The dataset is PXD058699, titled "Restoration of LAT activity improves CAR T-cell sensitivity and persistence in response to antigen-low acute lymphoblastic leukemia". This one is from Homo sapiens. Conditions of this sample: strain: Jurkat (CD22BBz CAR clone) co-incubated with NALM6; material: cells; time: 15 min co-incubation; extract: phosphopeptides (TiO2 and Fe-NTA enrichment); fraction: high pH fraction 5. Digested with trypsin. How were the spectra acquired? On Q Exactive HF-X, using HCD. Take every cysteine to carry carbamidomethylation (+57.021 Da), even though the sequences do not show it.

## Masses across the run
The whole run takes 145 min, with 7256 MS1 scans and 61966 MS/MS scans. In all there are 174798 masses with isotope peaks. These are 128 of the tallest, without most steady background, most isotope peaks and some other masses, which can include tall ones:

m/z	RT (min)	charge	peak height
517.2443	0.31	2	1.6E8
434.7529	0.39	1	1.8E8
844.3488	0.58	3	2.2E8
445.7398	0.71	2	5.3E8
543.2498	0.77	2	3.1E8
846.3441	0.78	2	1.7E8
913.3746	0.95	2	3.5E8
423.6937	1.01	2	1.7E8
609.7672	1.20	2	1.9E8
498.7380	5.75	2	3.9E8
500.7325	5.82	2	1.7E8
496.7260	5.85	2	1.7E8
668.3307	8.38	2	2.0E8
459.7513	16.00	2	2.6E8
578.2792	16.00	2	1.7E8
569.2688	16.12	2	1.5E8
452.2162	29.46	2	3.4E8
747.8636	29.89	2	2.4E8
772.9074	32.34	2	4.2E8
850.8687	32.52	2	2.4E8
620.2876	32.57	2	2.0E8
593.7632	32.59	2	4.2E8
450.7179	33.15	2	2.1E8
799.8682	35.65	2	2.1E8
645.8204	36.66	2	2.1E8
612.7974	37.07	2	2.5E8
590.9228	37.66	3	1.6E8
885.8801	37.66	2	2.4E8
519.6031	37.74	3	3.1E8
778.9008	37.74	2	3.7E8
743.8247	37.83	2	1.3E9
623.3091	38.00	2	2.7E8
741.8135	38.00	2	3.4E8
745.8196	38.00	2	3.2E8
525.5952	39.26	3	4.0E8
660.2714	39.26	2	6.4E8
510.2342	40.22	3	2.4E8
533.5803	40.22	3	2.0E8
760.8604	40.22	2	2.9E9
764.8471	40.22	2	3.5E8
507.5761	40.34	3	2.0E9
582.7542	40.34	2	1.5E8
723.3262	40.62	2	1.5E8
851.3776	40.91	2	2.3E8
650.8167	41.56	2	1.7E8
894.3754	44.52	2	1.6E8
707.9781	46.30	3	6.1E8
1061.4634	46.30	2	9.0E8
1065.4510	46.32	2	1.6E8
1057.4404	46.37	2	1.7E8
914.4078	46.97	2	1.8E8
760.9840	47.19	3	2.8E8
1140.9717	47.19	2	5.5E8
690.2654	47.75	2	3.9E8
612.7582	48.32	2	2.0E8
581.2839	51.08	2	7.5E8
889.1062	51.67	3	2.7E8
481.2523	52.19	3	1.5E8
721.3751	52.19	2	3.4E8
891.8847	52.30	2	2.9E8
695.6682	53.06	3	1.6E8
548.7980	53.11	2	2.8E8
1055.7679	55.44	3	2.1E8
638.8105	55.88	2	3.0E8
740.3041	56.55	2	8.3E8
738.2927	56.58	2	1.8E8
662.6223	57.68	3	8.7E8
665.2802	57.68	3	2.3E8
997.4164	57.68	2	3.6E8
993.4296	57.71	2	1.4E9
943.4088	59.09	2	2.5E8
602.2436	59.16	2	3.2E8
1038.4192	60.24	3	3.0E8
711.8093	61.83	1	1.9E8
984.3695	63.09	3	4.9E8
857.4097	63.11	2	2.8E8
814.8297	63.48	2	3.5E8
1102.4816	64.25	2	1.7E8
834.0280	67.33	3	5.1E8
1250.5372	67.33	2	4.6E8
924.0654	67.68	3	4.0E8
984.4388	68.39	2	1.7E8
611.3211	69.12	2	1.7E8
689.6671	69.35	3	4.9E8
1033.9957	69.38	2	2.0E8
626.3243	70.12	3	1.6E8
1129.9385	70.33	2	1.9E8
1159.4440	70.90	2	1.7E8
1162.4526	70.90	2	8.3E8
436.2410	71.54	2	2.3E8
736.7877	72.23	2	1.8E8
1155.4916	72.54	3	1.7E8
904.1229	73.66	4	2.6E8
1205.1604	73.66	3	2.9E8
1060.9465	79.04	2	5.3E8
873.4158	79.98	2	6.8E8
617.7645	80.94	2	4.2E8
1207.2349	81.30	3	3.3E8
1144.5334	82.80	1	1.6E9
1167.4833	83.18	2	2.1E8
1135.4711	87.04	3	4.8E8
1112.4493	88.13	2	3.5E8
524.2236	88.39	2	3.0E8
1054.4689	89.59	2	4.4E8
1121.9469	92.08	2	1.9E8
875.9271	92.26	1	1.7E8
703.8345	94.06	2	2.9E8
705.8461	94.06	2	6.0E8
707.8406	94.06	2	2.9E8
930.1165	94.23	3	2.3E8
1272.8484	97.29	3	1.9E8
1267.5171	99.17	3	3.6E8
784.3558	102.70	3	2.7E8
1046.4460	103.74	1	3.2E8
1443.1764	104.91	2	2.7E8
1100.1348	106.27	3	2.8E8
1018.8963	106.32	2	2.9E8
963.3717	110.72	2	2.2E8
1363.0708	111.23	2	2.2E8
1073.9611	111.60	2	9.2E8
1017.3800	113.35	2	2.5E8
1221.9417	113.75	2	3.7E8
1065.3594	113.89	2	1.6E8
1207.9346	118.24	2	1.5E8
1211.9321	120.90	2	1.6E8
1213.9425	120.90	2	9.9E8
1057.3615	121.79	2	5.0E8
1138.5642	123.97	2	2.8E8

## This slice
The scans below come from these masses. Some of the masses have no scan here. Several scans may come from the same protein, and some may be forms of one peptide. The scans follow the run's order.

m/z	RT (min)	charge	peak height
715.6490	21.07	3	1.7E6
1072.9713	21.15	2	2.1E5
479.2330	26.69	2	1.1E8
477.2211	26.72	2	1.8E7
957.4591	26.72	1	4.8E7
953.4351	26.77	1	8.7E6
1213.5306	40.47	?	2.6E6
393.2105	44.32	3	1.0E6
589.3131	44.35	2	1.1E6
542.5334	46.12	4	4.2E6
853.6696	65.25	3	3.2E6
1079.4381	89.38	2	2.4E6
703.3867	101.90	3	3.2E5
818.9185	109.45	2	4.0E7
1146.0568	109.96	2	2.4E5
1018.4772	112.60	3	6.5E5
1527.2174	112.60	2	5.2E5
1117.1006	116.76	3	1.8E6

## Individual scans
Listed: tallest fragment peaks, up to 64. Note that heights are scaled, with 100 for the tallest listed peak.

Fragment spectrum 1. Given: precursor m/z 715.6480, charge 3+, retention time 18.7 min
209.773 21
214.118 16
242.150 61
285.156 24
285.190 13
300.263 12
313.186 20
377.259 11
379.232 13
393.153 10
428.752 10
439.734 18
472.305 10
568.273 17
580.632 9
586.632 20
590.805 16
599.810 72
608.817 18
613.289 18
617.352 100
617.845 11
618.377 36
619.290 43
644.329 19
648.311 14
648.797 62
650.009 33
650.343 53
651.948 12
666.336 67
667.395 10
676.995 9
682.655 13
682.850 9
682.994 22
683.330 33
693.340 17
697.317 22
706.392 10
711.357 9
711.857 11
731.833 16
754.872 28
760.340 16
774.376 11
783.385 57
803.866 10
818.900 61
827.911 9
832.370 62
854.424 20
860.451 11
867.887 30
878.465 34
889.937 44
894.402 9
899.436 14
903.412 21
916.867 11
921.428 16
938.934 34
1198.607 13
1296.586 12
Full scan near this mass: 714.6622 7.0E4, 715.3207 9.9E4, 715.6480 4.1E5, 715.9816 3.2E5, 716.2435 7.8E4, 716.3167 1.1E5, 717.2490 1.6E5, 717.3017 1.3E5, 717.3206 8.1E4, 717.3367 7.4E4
Peak labels: y3+ +R(+6)ER(+6) (472.305) | y7+ (878.465) | y7++ (439.734) | y11+ (1296.586) | y11++ (648.797) | y17++ (916.867) | b3+ +VAA (242.150) | b4+ +A (313.186) | y7-H2O+ (860.451) | y11-H3PO4+ (1198.607) | y11-H3PO4++ (599.810) | y13-H3PO4++ (731.833) | y14-H3PO4++ (760.340) | y15-H3PO4++ (803.866) | y16-H3PO4++ (832.370) | y17-H3PO4++ (867.887) | y18-H3PO4++ (903.412) | y19-H3PO4++ (938.934) | a4+ (285.190) | parent-H3PO4+++ (682.994) | int AAA (214.118) | int AAAA (285.156) | parent-H3PO4+++ M+1 (683.330)
Best hit: VAAAAGSGPS(ph)PPGS(ph)PGHDR(+6)ER(+6)
Confidence in the match: very strong
From: Phosphatidylinositol 4-kinase type 2-alpha (PI4K2A, Q9BTU6)

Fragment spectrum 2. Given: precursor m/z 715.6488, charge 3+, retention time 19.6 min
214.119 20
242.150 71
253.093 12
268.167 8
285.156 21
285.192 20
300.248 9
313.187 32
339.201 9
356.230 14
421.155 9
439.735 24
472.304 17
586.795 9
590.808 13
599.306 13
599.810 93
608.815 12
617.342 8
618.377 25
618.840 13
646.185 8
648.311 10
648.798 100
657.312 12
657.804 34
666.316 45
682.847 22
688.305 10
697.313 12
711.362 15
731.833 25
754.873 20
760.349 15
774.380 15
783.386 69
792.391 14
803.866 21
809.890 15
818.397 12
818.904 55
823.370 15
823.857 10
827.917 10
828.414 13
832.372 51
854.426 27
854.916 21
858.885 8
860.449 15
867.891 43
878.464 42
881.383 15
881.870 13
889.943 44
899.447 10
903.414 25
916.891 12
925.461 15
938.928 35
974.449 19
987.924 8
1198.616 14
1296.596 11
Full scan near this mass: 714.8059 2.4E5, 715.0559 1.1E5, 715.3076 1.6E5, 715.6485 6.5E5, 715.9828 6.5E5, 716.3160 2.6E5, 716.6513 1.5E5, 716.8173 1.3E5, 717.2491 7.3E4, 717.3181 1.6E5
Same precursor as scan 1. The peaks in common include scan 1's b3+, b4+, y3+, y7+, y7++, y11+ and y11++.
Peak labels: y3+ +R(+6)ER(+6) (472.304) | y7+ (878.464) | y7++ (439.735) | y11+ (1296.596) | y11++ (648.798) | y19++ (987.924) | b3+ +VAA (242.150) | b4+ +A (313.187) | y7-H2O+ (860.449) | y11-H3PO4+ (1198.616) | y11-H3PO4++ (599.810) | y13-H3PO4++ (731.833) | y14-H3PO4++ (760.349) | y15-H3PO4++ (803.866) | y16-H3PO4++ (832.372) | y17-H3PO4++ (867.891) | y18-H3PO4++ (903.414) | y19-H3PO4++ (938.928) | y20-H3PO4++ (974.449) | a4+ (285.192) | int AAA (214.119) | int HD (253.093) | int AAAA (285.156)
Best hit: VAAAAGSGPS(ph)PPGS(ph)PGHDR(+6)ER(+6)
Confidence in the match: very strong
From: Phosphatidylinositol 4-kinase type 2-alpha (PI4K2A, Q9BTU6)

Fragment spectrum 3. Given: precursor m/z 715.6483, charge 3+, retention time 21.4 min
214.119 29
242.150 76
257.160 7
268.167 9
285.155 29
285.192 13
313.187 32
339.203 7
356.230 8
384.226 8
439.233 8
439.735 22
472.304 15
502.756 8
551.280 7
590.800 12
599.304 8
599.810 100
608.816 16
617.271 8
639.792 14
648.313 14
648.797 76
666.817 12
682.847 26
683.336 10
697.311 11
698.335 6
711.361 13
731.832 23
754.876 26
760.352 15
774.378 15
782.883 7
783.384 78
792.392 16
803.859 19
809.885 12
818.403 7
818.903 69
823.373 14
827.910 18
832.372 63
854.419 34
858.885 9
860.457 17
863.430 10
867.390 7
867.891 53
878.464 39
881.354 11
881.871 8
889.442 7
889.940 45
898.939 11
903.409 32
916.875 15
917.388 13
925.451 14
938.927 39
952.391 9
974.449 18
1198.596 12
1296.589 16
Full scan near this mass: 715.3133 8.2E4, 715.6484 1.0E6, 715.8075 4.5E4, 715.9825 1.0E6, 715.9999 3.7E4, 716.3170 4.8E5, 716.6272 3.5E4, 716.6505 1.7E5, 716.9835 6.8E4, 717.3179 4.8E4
The same precursor as scan 1, but 3 min later. Shared peaks include that scan's b3+, b4+, y3+, y7+, y7++, y11+, y11++ and y17++.
Peak labels: y3+ +R(+6)ER(+6) (472.304) | y7+ (878.464) | y7++ (439.735) | y11+ (1296.589) | y11++ (648.797) | y16++ (881.354) | y17++ +A (916.875) | y18++ +A (952.391) | b3+ +VAA (242.150) | b4+ +A (313.187) | b5+ +A (384.226) | y7-H2O+ (860.457) | y9-H3PO4++ (502.756) | y10-H3PO4++ (551.280) | y11-H3PO4+ (1198.596) | y11-H3PO4++ (599.810) | y11-H2O++ (639.792) | y13-H3PO4++ (731.832) | y14-H3PO4++ (760.352) | y15-H3PO4++ (803.859) | y16-H3PO4++ (832.372) | y17-H3PO4++ (867.891) | y18-H3PO4++ (903.409) | y19-H3PO4++ (938.927) | y20-H3PO4++ (974.449) | a4+ (285.192) | a5+ (356.230) | int AAA (214.119) | int AAAA (285.155) | int PGHDR(+6)E (698.335)
Best hit: VAAAAGSGPS(ph)PPGS(ph)PGHDR(+6)ER(+6)
Confidence in the match: very strong
From: Phosphatidylinositol 4-kinase type 2-alpha (PI4K2A, Q9BTU6)

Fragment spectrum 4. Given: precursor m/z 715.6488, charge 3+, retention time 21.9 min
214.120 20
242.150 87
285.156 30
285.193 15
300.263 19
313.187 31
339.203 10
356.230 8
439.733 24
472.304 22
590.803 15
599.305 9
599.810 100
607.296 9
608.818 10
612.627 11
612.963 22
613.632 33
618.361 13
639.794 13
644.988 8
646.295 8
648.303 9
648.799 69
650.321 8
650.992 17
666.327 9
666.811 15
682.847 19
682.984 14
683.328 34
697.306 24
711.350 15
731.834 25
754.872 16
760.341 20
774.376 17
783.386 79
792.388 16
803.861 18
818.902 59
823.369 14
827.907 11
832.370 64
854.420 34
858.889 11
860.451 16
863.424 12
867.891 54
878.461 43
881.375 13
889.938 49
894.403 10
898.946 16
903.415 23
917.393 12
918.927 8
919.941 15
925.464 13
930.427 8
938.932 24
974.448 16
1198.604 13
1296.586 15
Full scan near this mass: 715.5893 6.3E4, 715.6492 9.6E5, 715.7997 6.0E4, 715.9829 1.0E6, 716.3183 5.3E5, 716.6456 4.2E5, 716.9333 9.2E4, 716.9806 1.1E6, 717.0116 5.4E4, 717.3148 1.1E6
The same precursor as scan 2, but 2 min later. Recurring here: scan 2's b3+, b4+, y3+, y7+, y7++, y11+ and y11++.
Peak labels: y3+ +R(+6)ER(+6) (472.304) | y7+ (878.461) | y7++ (439.733) | y11+ (1296.586) | y11++ (648.799) | b3+ +VAA (242.150) | b4+ +A (313.187) | y7-H2O+ (860.451) | y11-H3PO4+ (1198.604) | y11-H3PO4++ (599.810) | y11-H2O++ (639.794) | y13-H3PO4++ (731.834) | y14-H3PO4++ (760.341) | y15-H3PO4++ (803.861) | y16-H3PO4++ (832.370) | y17-H3PO4++ (867.891) | y18-H3PO4++ (903.415) | y19-H3PO4++ (938.932) | y20-H3PO4++ (974.448) | a4+ (285.193) | parent-H3PO4+++ (682.984) | int AAA (214.120) | int AAAA (285.156)
Best hit: VAAAAGSGPS(ph)PPGS(ph)PGHDR(+6)ER(+6)
Confidence in the match: very strong
From: Phosphatidylinositol 4-kinase type 2-alpha (PI4K2A, Q9BTU6)

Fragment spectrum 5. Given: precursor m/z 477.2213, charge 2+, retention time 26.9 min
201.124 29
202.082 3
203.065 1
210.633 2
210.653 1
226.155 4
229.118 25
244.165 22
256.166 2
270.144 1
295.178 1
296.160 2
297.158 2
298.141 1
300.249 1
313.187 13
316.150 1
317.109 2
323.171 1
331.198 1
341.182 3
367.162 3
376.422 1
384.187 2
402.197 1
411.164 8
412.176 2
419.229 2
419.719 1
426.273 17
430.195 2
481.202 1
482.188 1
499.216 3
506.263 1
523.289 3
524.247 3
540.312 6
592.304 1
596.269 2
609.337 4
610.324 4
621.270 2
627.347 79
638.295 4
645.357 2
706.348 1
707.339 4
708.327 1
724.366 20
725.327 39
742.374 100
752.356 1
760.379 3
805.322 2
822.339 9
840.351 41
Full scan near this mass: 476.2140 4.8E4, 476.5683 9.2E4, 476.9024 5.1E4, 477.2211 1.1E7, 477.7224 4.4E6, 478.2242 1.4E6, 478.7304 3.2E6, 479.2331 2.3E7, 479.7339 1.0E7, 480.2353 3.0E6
Peak labels: y2+ +PK (244.165) | y3+ +S(ph) (411.164) | y4+ +I (524.247) | y5+ +N (638.295) | y6+ +S (725.327) | y7+ +D (840.351) | b2+ +ID (229.118) | b3+ +S (316.150) | b4+ +N (430.195) | y2-H2O+ (226.155) | y3-H3PO4+ (313.187) | y4-H3PO4+ (426.273) | y5-H3PO4+ (540.312) | y5-NH3+ (621.270) | y6-H3PO4+ (627.347) | y7-H3PO4+ (742.374) | y7-H2O+ (822.339) | b3-H2O+ (298.141) | a2+ (201.124) | a4+ (402.197) | int SN (202.082) | int DS (203.065) | int DSN (317.109)
Best hit: IDSNIS(ph)PK
Confidence in the match: very strong
From: ESF1 homolog (ESF1, Q9H501)

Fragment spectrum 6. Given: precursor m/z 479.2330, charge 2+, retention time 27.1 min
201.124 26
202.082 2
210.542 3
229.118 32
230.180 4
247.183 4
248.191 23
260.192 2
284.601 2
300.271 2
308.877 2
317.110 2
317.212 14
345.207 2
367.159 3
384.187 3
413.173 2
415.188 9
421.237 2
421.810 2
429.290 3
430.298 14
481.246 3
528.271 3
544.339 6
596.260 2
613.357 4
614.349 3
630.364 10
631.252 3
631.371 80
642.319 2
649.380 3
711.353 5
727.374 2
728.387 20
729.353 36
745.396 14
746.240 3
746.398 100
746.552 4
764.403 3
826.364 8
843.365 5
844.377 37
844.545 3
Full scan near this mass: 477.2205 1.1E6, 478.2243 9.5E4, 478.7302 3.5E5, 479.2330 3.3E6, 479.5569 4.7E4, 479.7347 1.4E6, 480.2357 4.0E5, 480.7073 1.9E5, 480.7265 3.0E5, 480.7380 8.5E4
Against scan 5, the neutral mass is about 4.02 Da heavier. Recurring here: scan 5's b2+. Shifted by that mass: that scan's y2+ to 248.191, y3+ to 415.188, y4+ to 528.271, y5+ to 642.319, y6+ to 729.353.
Peak labels: y2+ +PK(+4) (248.191) | y3+ +S(ph) (415.188) | y4+ +I (528.271) | y5+ +N (642.319) | y6+ +S (729.353) | y7+ +D (844.377) | b2+ +ID (229.118) | y2-H2O+ (230.180) | y3-H3PO4+ (317.212) | y4-H3PO4+ (430.298) | y5-H3PO4+ (544.339) | y6-H3PO4+ (631.371) | y7-H3PO4+ (746.398) | y7-H2O+ (826.364) | b4-NH3+ (413.173) | a2+ (201.124) | int SN (202.082) | int DSN (317.110)
Best hit: IDSNIS(ph)PK(+4)
Confidence in the match: very strong
From: ESF1 homolog (ESF1, Q9H501)

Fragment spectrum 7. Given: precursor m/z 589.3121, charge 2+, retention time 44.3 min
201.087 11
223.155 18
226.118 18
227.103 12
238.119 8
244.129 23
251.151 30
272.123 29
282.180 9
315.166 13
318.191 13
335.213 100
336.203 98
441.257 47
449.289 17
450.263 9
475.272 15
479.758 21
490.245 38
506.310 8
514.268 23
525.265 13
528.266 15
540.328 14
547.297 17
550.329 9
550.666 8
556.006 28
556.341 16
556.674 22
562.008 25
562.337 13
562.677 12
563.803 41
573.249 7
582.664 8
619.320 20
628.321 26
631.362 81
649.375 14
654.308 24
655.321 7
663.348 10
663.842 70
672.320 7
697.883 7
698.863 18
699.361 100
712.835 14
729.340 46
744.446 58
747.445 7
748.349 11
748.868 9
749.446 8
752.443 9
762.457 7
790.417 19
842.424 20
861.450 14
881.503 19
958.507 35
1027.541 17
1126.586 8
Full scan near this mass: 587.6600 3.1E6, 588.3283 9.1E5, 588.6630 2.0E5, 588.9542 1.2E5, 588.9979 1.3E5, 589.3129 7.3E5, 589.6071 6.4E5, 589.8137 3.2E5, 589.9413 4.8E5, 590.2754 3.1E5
Peak labels: y3+ +PGR(+6) (335.213) | y5+ +GT(ph) (573.249) | y6+ +V (672.320) | y7+ +G (729.340) | y8+ +L (842.424) | y9++ +H (490.245) | b3+ +VVH (336.203) | b4+ +L (449.289) | b5+ +G (506.310) | y5-H3PO4+ (475.272) | y6-H2O+ (654.308) | y7-H3PO4+ (631.362) | y8-H3PO4+ (744.446) | y9-H3PO4+ (881.503) | y9-H3PO4++ (441.257) | b3-H2O+ (318.191) | b10-H3PO4++ (450.263) | parent-H3PO4++ (540.328) | int HL-CO (223.155) | int HL (251.151)
Best hit: VVHLGVGT(ph)PGR(+6)
Confidence in the match: very strong
From: Protein CMSS1 (CMSS1, Q9BQ75)

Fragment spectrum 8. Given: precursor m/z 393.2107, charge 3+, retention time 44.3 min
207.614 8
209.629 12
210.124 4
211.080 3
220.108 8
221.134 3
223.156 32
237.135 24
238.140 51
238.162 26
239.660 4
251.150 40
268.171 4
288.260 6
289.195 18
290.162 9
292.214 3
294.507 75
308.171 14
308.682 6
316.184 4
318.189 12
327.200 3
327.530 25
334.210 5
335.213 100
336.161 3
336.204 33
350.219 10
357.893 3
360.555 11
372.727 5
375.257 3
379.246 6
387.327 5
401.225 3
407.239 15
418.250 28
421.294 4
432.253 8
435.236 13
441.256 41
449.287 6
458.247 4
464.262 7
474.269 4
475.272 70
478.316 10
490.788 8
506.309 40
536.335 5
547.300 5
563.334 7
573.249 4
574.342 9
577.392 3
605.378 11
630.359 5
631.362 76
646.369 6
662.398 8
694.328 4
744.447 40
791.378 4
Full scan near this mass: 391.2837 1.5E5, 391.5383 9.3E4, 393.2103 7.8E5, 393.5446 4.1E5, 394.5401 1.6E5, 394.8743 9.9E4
The same neutral mass as scan 7, in a different charge state and at about the same time. The peaks in common include scan 7's b3+, b4+, b5+, y3+ and y5+.
Peak labels: y2+ +GR(+6) (238.162) | y3+ +P (335.213) | y5+ +GT(ph) (573.249) | b3+ +VVH (336.204) | b4+ +L (449.287) | b5+ +G (506.309) | b6+ +V (605.378) | b7+ +G (662.398) | y2-NH3+ (221.134) | y4-H3PO4+ (418.250) | y4-H3PO4++ (209.629) | y5-H3PO4+ (475.272) | y5-H3PO4++ (238.140) | y6-H3PO4+ (574.342) | y7-H3PO4+ (631.362) | y7-H3PO4++ (316.184) | y8-H3PO4+ (744.447) | y8-H3PO4++ (372.727) | y9-H3PO4++ (441.256) | y10-H3PO4++ (490.788) | b3-H2O+ (318.189) | a4+ (421.294) | a5+ (478.316) | parent-H3PO4+++ (360.555) | int HL-CO (223.156) | int VH (237.135) | int HL (251.150) | int HLG (308.171) | int VHL (350.219) | int VHLG (407.239)
Best hit: VVHLGVGT(ph)PGR(+6)
Confidence in the match: very strong
From: Protein CMSS1 (CMSS1, Q9BQ75)

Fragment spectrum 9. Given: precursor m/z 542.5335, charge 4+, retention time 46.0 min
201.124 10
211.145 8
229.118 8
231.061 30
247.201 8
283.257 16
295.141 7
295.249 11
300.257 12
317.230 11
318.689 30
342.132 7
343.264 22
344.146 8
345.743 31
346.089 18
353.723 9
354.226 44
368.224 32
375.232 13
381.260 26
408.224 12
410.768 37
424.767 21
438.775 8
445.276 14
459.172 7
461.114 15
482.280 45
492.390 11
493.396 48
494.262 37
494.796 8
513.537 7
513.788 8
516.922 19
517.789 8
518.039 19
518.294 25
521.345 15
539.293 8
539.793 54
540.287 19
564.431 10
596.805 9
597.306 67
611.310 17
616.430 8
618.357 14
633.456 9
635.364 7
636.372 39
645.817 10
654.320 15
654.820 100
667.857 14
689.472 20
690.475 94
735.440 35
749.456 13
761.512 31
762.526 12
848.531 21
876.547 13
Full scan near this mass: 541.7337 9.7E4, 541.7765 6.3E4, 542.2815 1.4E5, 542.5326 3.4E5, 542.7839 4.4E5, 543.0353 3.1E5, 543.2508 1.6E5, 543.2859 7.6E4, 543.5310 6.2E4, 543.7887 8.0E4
Peak labels: no ion series assigned
Best hit: none found

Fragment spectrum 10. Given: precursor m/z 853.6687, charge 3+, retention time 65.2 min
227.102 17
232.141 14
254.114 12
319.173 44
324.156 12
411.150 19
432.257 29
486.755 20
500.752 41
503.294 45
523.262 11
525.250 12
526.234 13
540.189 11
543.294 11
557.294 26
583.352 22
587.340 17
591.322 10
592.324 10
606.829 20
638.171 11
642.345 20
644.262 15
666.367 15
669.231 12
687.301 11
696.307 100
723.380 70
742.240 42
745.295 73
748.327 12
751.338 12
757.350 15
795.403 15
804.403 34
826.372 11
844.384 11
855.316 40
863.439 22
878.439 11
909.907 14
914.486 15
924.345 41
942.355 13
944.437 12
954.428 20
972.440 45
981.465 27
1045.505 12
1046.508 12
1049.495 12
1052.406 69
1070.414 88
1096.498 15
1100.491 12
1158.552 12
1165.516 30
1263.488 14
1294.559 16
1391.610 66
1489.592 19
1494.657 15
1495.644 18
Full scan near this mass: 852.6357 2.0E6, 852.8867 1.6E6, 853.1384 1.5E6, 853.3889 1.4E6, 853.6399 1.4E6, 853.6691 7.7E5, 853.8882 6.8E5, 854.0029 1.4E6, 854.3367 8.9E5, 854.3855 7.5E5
Peak labels: y2+ +GR (232.141) | y3+ +S (319.173) | y4+ +L (432.257) | y5+ +A (503.294) | y7+ +GY (723.380) | y9+ +EE (981.465) | y10+ +D (1096.498) | y11+ +S(ph) (1263.488) | y13+ +PE (1489.592) | y13++ (745.295) | b6+ (742.240) | b7+ +L (855.316) | b8+ +S (942.355) | b9+ +Q (1070.414) | y11-H3PO4+ (1165.516) | y12-H3PO4+ (1294.559) | y13-H3PO4+ (1391.610) | y13-H3PO4++ (696.307) | b6-H3PO4+ (644.262) | b7-H3PO4+ (757.350) | b8-H3PO4+ (844.384) | b8-H2O+ (924.345) | b9-H3PO4+ (972.440) | b9-H2O+ (1052.406) | int PE (227.102) | int PES(ph)DE (638.171)
Best hit: SRS(ph)ESDLSQPES(ph)DEEGYALSGR
Confidence in the match: weak
Close rivals: SRSES(ph)DLSQPES(ph)DEEGYALSGR (very weak); S(ph)RSESDLSQPES(ph)DEEGYALSGR (very weak)
Same sequence; the site is what is uncertain.
From: Probable E3 ubiquitin-protein ligase HERC1 (HERC1, Q15751)

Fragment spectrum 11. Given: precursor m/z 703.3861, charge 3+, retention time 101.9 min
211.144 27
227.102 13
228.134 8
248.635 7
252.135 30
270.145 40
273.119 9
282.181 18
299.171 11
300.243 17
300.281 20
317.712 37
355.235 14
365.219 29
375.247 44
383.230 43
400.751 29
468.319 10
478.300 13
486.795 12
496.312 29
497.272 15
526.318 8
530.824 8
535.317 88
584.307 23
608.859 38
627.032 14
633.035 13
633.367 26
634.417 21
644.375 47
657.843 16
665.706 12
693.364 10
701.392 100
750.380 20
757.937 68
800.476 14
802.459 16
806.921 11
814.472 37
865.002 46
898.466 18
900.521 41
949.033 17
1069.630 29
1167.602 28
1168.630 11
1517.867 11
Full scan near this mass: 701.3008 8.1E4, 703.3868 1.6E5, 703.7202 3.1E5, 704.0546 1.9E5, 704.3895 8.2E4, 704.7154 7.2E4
Peak labels: y3+ +PPR(+6) (375.247) | y5+ +PR(+6) (634.417) | y5++ (317.712) | y7+ +PS(ph) (898.466) | y10+ +PTA (1167.602) | y10++ (584.307) | y11++ +F (657.843) | y12++ +A (693.364) | y13++ +N (750.380) | y14++ +L (806.921) | b2+ +LP (211.144) | b3+ +A (282.181) | b4+ +T (383.230) | b5+ +L (496.312) | y7-H3PO4++ (400.751) | y9-H3PO4++ (486.795) | y10-H3PO4+ (1069.630) | y10-H3PO4++ (535.317) | y11-H3PO4++ (608.859) | y12-H3PO4++ (644.375) | y13-H3PO4++ (701.392) | y14-H3PO4++ (757.937) | y15-H3PO4++ (814.472) | y16-H3PO4++ (865.002) | y17-H3PO4++ (900.521) | y18-H3PO4++ (949.033) | b4-H2O+ (365.219) | b5-H2O+ (478.300) | a4+ (355.235) | a5+ (468.319) | int LN (228.134) | int PAT-H2O (252.135) | int PAT (270.145) | int LNA (299.171)
Best hit: LPATLLNAFPTAPS(ph)PR(+6)PPR(+6)
Confidence in the match: very strong
From: N-alpha-acetyltransferase 80 (NAA80, Q93015)

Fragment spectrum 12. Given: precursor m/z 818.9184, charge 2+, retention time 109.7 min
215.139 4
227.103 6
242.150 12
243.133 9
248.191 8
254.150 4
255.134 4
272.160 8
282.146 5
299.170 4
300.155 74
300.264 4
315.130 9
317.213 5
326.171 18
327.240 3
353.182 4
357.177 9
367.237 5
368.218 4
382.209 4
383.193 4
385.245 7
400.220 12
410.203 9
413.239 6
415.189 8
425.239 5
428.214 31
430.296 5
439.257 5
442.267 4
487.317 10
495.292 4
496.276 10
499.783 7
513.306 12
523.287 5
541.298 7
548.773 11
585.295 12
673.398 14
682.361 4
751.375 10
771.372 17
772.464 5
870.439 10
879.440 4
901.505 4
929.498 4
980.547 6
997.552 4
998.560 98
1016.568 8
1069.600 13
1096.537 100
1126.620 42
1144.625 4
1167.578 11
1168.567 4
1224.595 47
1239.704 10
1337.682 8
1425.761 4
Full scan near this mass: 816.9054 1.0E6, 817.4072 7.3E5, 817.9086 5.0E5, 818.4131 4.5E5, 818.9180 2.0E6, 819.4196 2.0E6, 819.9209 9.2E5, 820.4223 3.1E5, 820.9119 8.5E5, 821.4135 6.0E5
Peak labels: y2+ +PK(+4) (248.191) | y3+ +S(ph) (415.189) | y5+ +GL (585.295) | y6+ +W (771.372) | y7+ +V (870.439) | y9+ +PE (1096.537) | y9++ (548.773) | y10+ +A (1167.578) | y11+ +G (1224.595) | y12+ +L (1337.682) | b3+ +IGE (300.155) | b4+ +L (413.239) | b6+ +GA (541.298) | y3-H3PO4+ (317.213) | y4-H3PO4+ (430.296) | y5-H3PO4+ (487.317) | y6-H3PO4+ (673.398) | y7-H3PO4+ (772.464) | y8-H3PO4+ (901.505) | y9-H3PO4+ (998.560) | y9-H3PO4++ (499.783) | y10-H3PO4+ (1069.600) | y11-H3PO4+ (1126.620) | y12-H3PO4+ (1239.704) | y14-H3PO4+ (1425.761) | b3-H2O+ (282.146) | b6-H2O+ (523.287) | a3+ (272.160) | a4+ (385.245) | a6+ (513.306) | int EL-CO (215.139) | int PE (227.103) | int LGA (242.150) | int EL (243.133) | int PEV (326.171) | int GELG (357.177)
Best hit: IGELGAPEVWGLS(ph)PK(+4)
Confidence in the match: very strong
From: NF-kappa-B-activating protein (NKAP, Q8N5F7)

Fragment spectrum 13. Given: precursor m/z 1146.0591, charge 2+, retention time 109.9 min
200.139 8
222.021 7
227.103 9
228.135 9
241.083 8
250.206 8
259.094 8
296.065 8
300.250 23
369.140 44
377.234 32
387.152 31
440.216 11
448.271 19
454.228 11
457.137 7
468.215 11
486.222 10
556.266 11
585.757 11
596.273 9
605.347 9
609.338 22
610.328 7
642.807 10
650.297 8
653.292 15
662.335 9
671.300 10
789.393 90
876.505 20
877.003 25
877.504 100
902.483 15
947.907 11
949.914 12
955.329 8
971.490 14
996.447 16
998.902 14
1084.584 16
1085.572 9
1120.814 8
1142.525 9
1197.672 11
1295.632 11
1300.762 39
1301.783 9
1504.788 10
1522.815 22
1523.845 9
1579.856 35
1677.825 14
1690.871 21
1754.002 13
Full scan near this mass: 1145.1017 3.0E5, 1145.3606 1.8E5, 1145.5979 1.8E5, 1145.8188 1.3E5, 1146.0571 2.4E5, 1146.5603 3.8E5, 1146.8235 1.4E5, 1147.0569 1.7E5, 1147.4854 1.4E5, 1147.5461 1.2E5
Peak labels: y3+ +PEK(+4) (377.234) | y4+ +A (448.271) | y7+ +PED (789.393) | y8+ +I (902.483) | y11+ +LLS(ph) (1295.632) | y15+ (1677.825) | b2+ +EE (259.094) | b3+ +Q (387.152) | b4+ +V (486.222) | b6+ +QG (671.300) | b9+ +PVE (996.447) | y9-H3PO4+ (971.490) | y10-H3PO4+ (1084.584) | y11-H3PO4+ (1197.672) | y14-H3PO4+ (1522.815) | y15-H3PO4+ (1579.856) | b2-H2O+ (241.083) | b3-H2O+ (369.140) | b4-H2O+ (468.215) | b5-H2O+ (596.273) | b6-H2O+ (653.292) | int QV-CO (200.139) | int PE (227.103) | int QV (228.135)
Best hit: EEQVQGPVELLS(ph)IPEDAPEK(+4)
Confidence in the match: very strong
From: ESF1 homolog (ESF1, Q9H501)

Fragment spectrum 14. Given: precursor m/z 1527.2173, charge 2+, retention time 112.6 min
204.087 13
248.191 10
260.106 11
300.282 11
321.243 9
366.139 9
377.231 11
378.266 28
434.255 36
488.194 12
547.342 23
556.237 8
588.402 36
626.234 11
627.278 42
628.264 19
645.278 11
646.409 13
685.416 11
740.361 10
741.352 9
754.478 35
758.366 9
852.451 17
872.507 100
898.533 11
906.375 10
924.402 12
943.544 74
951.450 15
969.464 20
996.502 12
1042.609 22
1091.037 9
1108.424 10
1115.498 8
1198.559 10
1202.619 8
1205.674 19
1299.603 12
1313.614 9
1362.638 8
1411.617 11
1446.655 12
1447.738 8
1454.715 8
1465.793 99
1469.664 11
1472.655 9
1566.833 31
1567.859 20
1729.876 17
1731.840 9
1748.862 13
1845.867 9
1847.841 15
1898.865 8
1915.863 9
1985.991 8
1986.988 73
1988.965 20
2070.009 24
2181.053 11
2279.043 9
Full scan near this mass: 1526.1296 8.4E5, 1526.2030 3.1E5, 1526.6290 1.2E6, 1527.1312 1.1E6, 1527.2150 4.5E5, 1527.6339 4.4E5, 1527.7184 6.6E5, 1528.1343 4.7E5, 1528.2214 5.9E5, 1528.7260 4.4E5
Peak labels: y3+ +PEK(+4) (377.231) | y4+ +G (434.255) | y5+ +L (547.342) | y6+ +V (646.409) | y8+ +PE (872.507) | y9+ +A (943.544) | y10+ +V (1042.609) | y11+ +Y (1205.674) | y13+ +PY (1465.793) | y14+ +T (1566.833) | y15+ +Y (1729.876) | y17+ +PC (1986.988) | b6+ (645.278) | b7+ +L (758.366) | y18-H3PO4+ (2070.009) | y19-NH3+ (2279.043) | b5-H2O+ (556.237) | b6-H2O+ (627.278) | b6-NH3+ (628.264) | b7-H2O+ (740.361) | b7-NH3+ (741.352) | b9-H3PO4+ (969.464)
Best hit: ETTQNALQT(ph)PCYTPYYVAPEVLGPEK(+4)
Confidence in the match: very strong
From: MAP kinase-activated protein kinase 3 (MAPKAPK3, Q16644)

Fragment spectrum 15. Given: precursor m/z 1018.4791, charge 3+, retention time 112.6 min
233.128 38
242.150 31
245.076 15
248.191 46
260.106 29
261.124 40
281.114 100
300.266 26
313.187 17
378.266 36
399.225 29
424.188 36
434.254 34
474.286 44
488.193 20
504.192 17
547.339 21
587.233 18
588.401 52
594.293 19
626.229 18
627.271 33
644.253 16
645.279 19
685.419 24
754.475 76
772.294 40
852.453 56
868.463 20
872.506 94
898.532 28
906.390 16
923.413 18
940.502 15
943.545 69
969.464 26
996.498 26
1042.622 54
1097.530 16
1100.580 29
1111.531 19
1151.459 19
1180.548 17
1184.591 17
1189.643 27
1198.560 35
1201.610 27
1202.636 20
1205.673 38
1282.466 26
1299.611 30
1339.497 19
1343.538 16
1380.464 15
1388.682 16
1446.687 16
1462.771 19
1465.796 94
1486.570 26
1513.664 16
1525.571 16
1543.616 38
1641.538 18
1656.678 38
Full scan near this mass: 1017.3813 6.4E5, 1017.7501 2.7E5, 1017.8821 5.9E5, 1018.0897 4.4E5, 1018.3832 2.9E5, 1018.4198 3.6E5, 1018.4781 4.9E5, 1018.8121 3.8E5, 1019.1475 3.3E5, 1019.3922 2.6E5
Peak labels: y4+ (434.254) | y5+ +L (547.339) | y8+ +PEV (872.506) | y9+ +A (943.545) | y10+ +V (1042.622) | y11+ +Y (1205.673) | y13+ +PY (1465.796) | b6+ (645.279) | b6-H2O+ (627.271) | b9-H3PO4+ (969.464) | int ALQ (313.187) | int EVLG (399.225) | int PYY (424.188) | int PYYVA (594.293)
Best hit: ETTQNALQT(ph)PCYTPYYVAPEVLGPEK(+4)
Confidence in the match: very weak
Close rivals: ETTQNALQTPCY(ph)TPYYVAPEVLGPEK(+4) (very weak); ETTQNALQTPCYT(ph)PYYVAPEVLGPEK(+4) (very weak)
Same sequence; the site is what is uncertain.
From: MAP kinase-activated protein kinase 3 (MAPKAPK3, Q16644)

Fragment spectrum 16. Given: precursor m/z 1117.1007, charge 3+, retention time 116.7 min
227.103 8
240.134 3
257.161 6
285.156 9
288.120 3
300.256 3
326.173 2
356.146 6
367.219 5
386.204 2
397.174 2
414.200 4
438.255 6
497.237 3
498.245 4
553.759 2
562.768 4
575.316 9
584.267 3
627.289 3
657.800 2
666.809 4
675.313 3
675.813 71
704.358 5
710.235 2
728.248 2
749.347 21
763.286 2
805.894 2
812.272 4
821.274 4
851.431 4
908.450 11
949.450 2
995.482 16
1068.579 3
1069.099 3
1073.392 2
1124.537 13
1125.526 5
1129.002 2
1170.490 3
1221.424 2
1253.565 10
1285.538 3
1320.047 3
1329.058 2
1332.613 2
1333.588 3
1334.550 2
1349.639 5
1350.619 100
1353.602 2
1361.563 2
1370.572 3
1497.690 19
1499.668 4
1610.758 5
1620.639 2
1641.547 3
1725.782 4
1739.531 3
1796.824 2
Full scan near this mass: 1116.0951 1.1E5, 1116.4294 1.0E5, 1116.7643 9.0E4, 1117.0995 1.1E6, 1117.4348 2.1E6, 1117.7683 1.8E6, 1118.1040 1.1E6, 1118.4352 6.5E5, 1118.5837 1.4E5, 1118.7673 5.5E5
Peak labels: y2+ +WR(+6) (367.219) | y3+ +A (438.255) | y4+ +H (575.316) | y5+ +E (704.358) | y6+ +F (851.431) | y7+ +G (908.450) | y8+ +S (995.482) | y8++ (498.245) | y9+ +E (1124.537) | y9++ (562.768) | y10+ +E (1253.565) | y10++ (627.289) | y11+ +P (1350.619) | y11++ (675.813) | y12+ +F (1497.690) | y12++ (749.347) | y13+ +L (1610.758) | y13++ (805.894) | y14+ +D (1725.782) | y15+ +A (1796.824) | y16++ +T (949.450) | y19++ +EDD (1129.002) | y22++ +S(ph)ED (1334.550) | b3+ +GNI (285.156) | b4+ +E (414.200) | b15+ (1739.531) | y9-H2O++ (553.759) | y11-H2O+ (1332.613) | y11-NH3+ (1333.588) | y11-H2O++ (666.809) | y22-H3PO4++ (1285.538) | y23-H3PO4++ (1329.058) | b4-NH3+ (397.174) | b5-H3PO4+ (497.237) | b6-H3PO4+ (584.267) | b15-H3PO4+ (1641.547) | a3+ (257.161) | a4+ (386.204) | int PE (227.103) | int DTA (288.120) | int PEE (356.146)
Best hit: GNIET(ph)SS(ph)EDEDDTADLFPEESGFEHAWR(+6)
Confidence in the match: moderate
Close rivals: GNIETS(ph)S(ph)EDEDDTADLFPEESGFEHAWR(+6) (very weak)
Same sequence; the site is what is uncertain.
From: ESF1 homolog (ESF1, Q9H501)

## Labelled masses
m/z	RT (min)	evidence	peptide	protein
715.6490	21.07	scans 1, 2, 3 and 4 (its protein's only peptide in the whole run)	VAAAAGSGPS(ph)PPGS(ph)PGHDR(+6)ER(+6)	PI4K2A (rests on one peptide)
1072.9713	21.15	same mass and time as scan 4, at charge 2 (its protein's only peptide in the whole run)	VAAAAGSGPS(ph)PPGS(ph)PGHDR(+6)ER(+6)	PI4K2A (rests on one peptide)
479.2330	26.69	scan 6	IDSNIS(ph)PK(+4)	ESF1
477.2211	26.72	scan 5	IDSNIS(ph)PK	ESF1
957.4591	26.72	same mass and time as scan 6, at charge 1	IDSNIS(ph)PK(+4)	ESF1
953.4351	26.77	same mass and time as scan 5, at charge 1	IDSNIS(ph)PK	ESF1
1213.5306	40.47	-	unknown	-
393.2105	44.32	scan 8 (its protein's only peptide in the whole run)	VVHLGVGT(ph)PGR(+6)	CMSS1 (rests on one peptide)
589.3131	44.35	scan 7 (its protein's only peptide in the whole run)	VVHLGVGT(ph)PGR(+6)	CMSS1 (rests on one peptide)
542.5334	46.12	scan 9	unknown	-
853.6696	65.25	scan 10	SRS(ph)ESDLSQPES(ph)DEEGYALSGR (site uncertain)	HERC1
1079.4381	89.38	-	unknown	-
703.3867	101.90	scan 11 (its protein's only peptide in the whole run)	LPATLLNAFPTAPS(ph)PR(+6)PPR(+6)	NAA80 (rests on one peptide)
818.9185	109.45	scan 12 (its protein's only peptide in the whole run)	IGELGAPEVWGLS(ph)PK(+4)	NKAP (rests on one peptide)
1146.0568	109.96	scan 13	EEQVQGPVELLS(ph)IPEDAPEK(+4)	ESF1
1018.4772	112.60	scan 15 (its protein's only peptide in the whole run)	ETTQNALQT(ph)PCYTPYYVAPEVLGPEK(+4) (site uncertain)	MAPKAPK3 (rests on one peptide)
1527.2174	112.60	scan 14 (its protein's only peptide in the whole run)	ETTQNALQT(ph)PCYTPYYVAPEVLGPEK(+4)	MAPKAPK3 (rests on one peptide)
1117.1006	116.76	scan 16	GNIET(ph)SS(ph)EDEDDTADLFPEESGFEHAWR(+6) (site uncertain)	ESF1

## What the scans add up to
- Scans 5, 6, 13 and 16: 3 peptides of ESF1 homolog (ESF1, Q9H501). These scans cover residues 148-155, 307-334 and 396-415 of its 851 residues.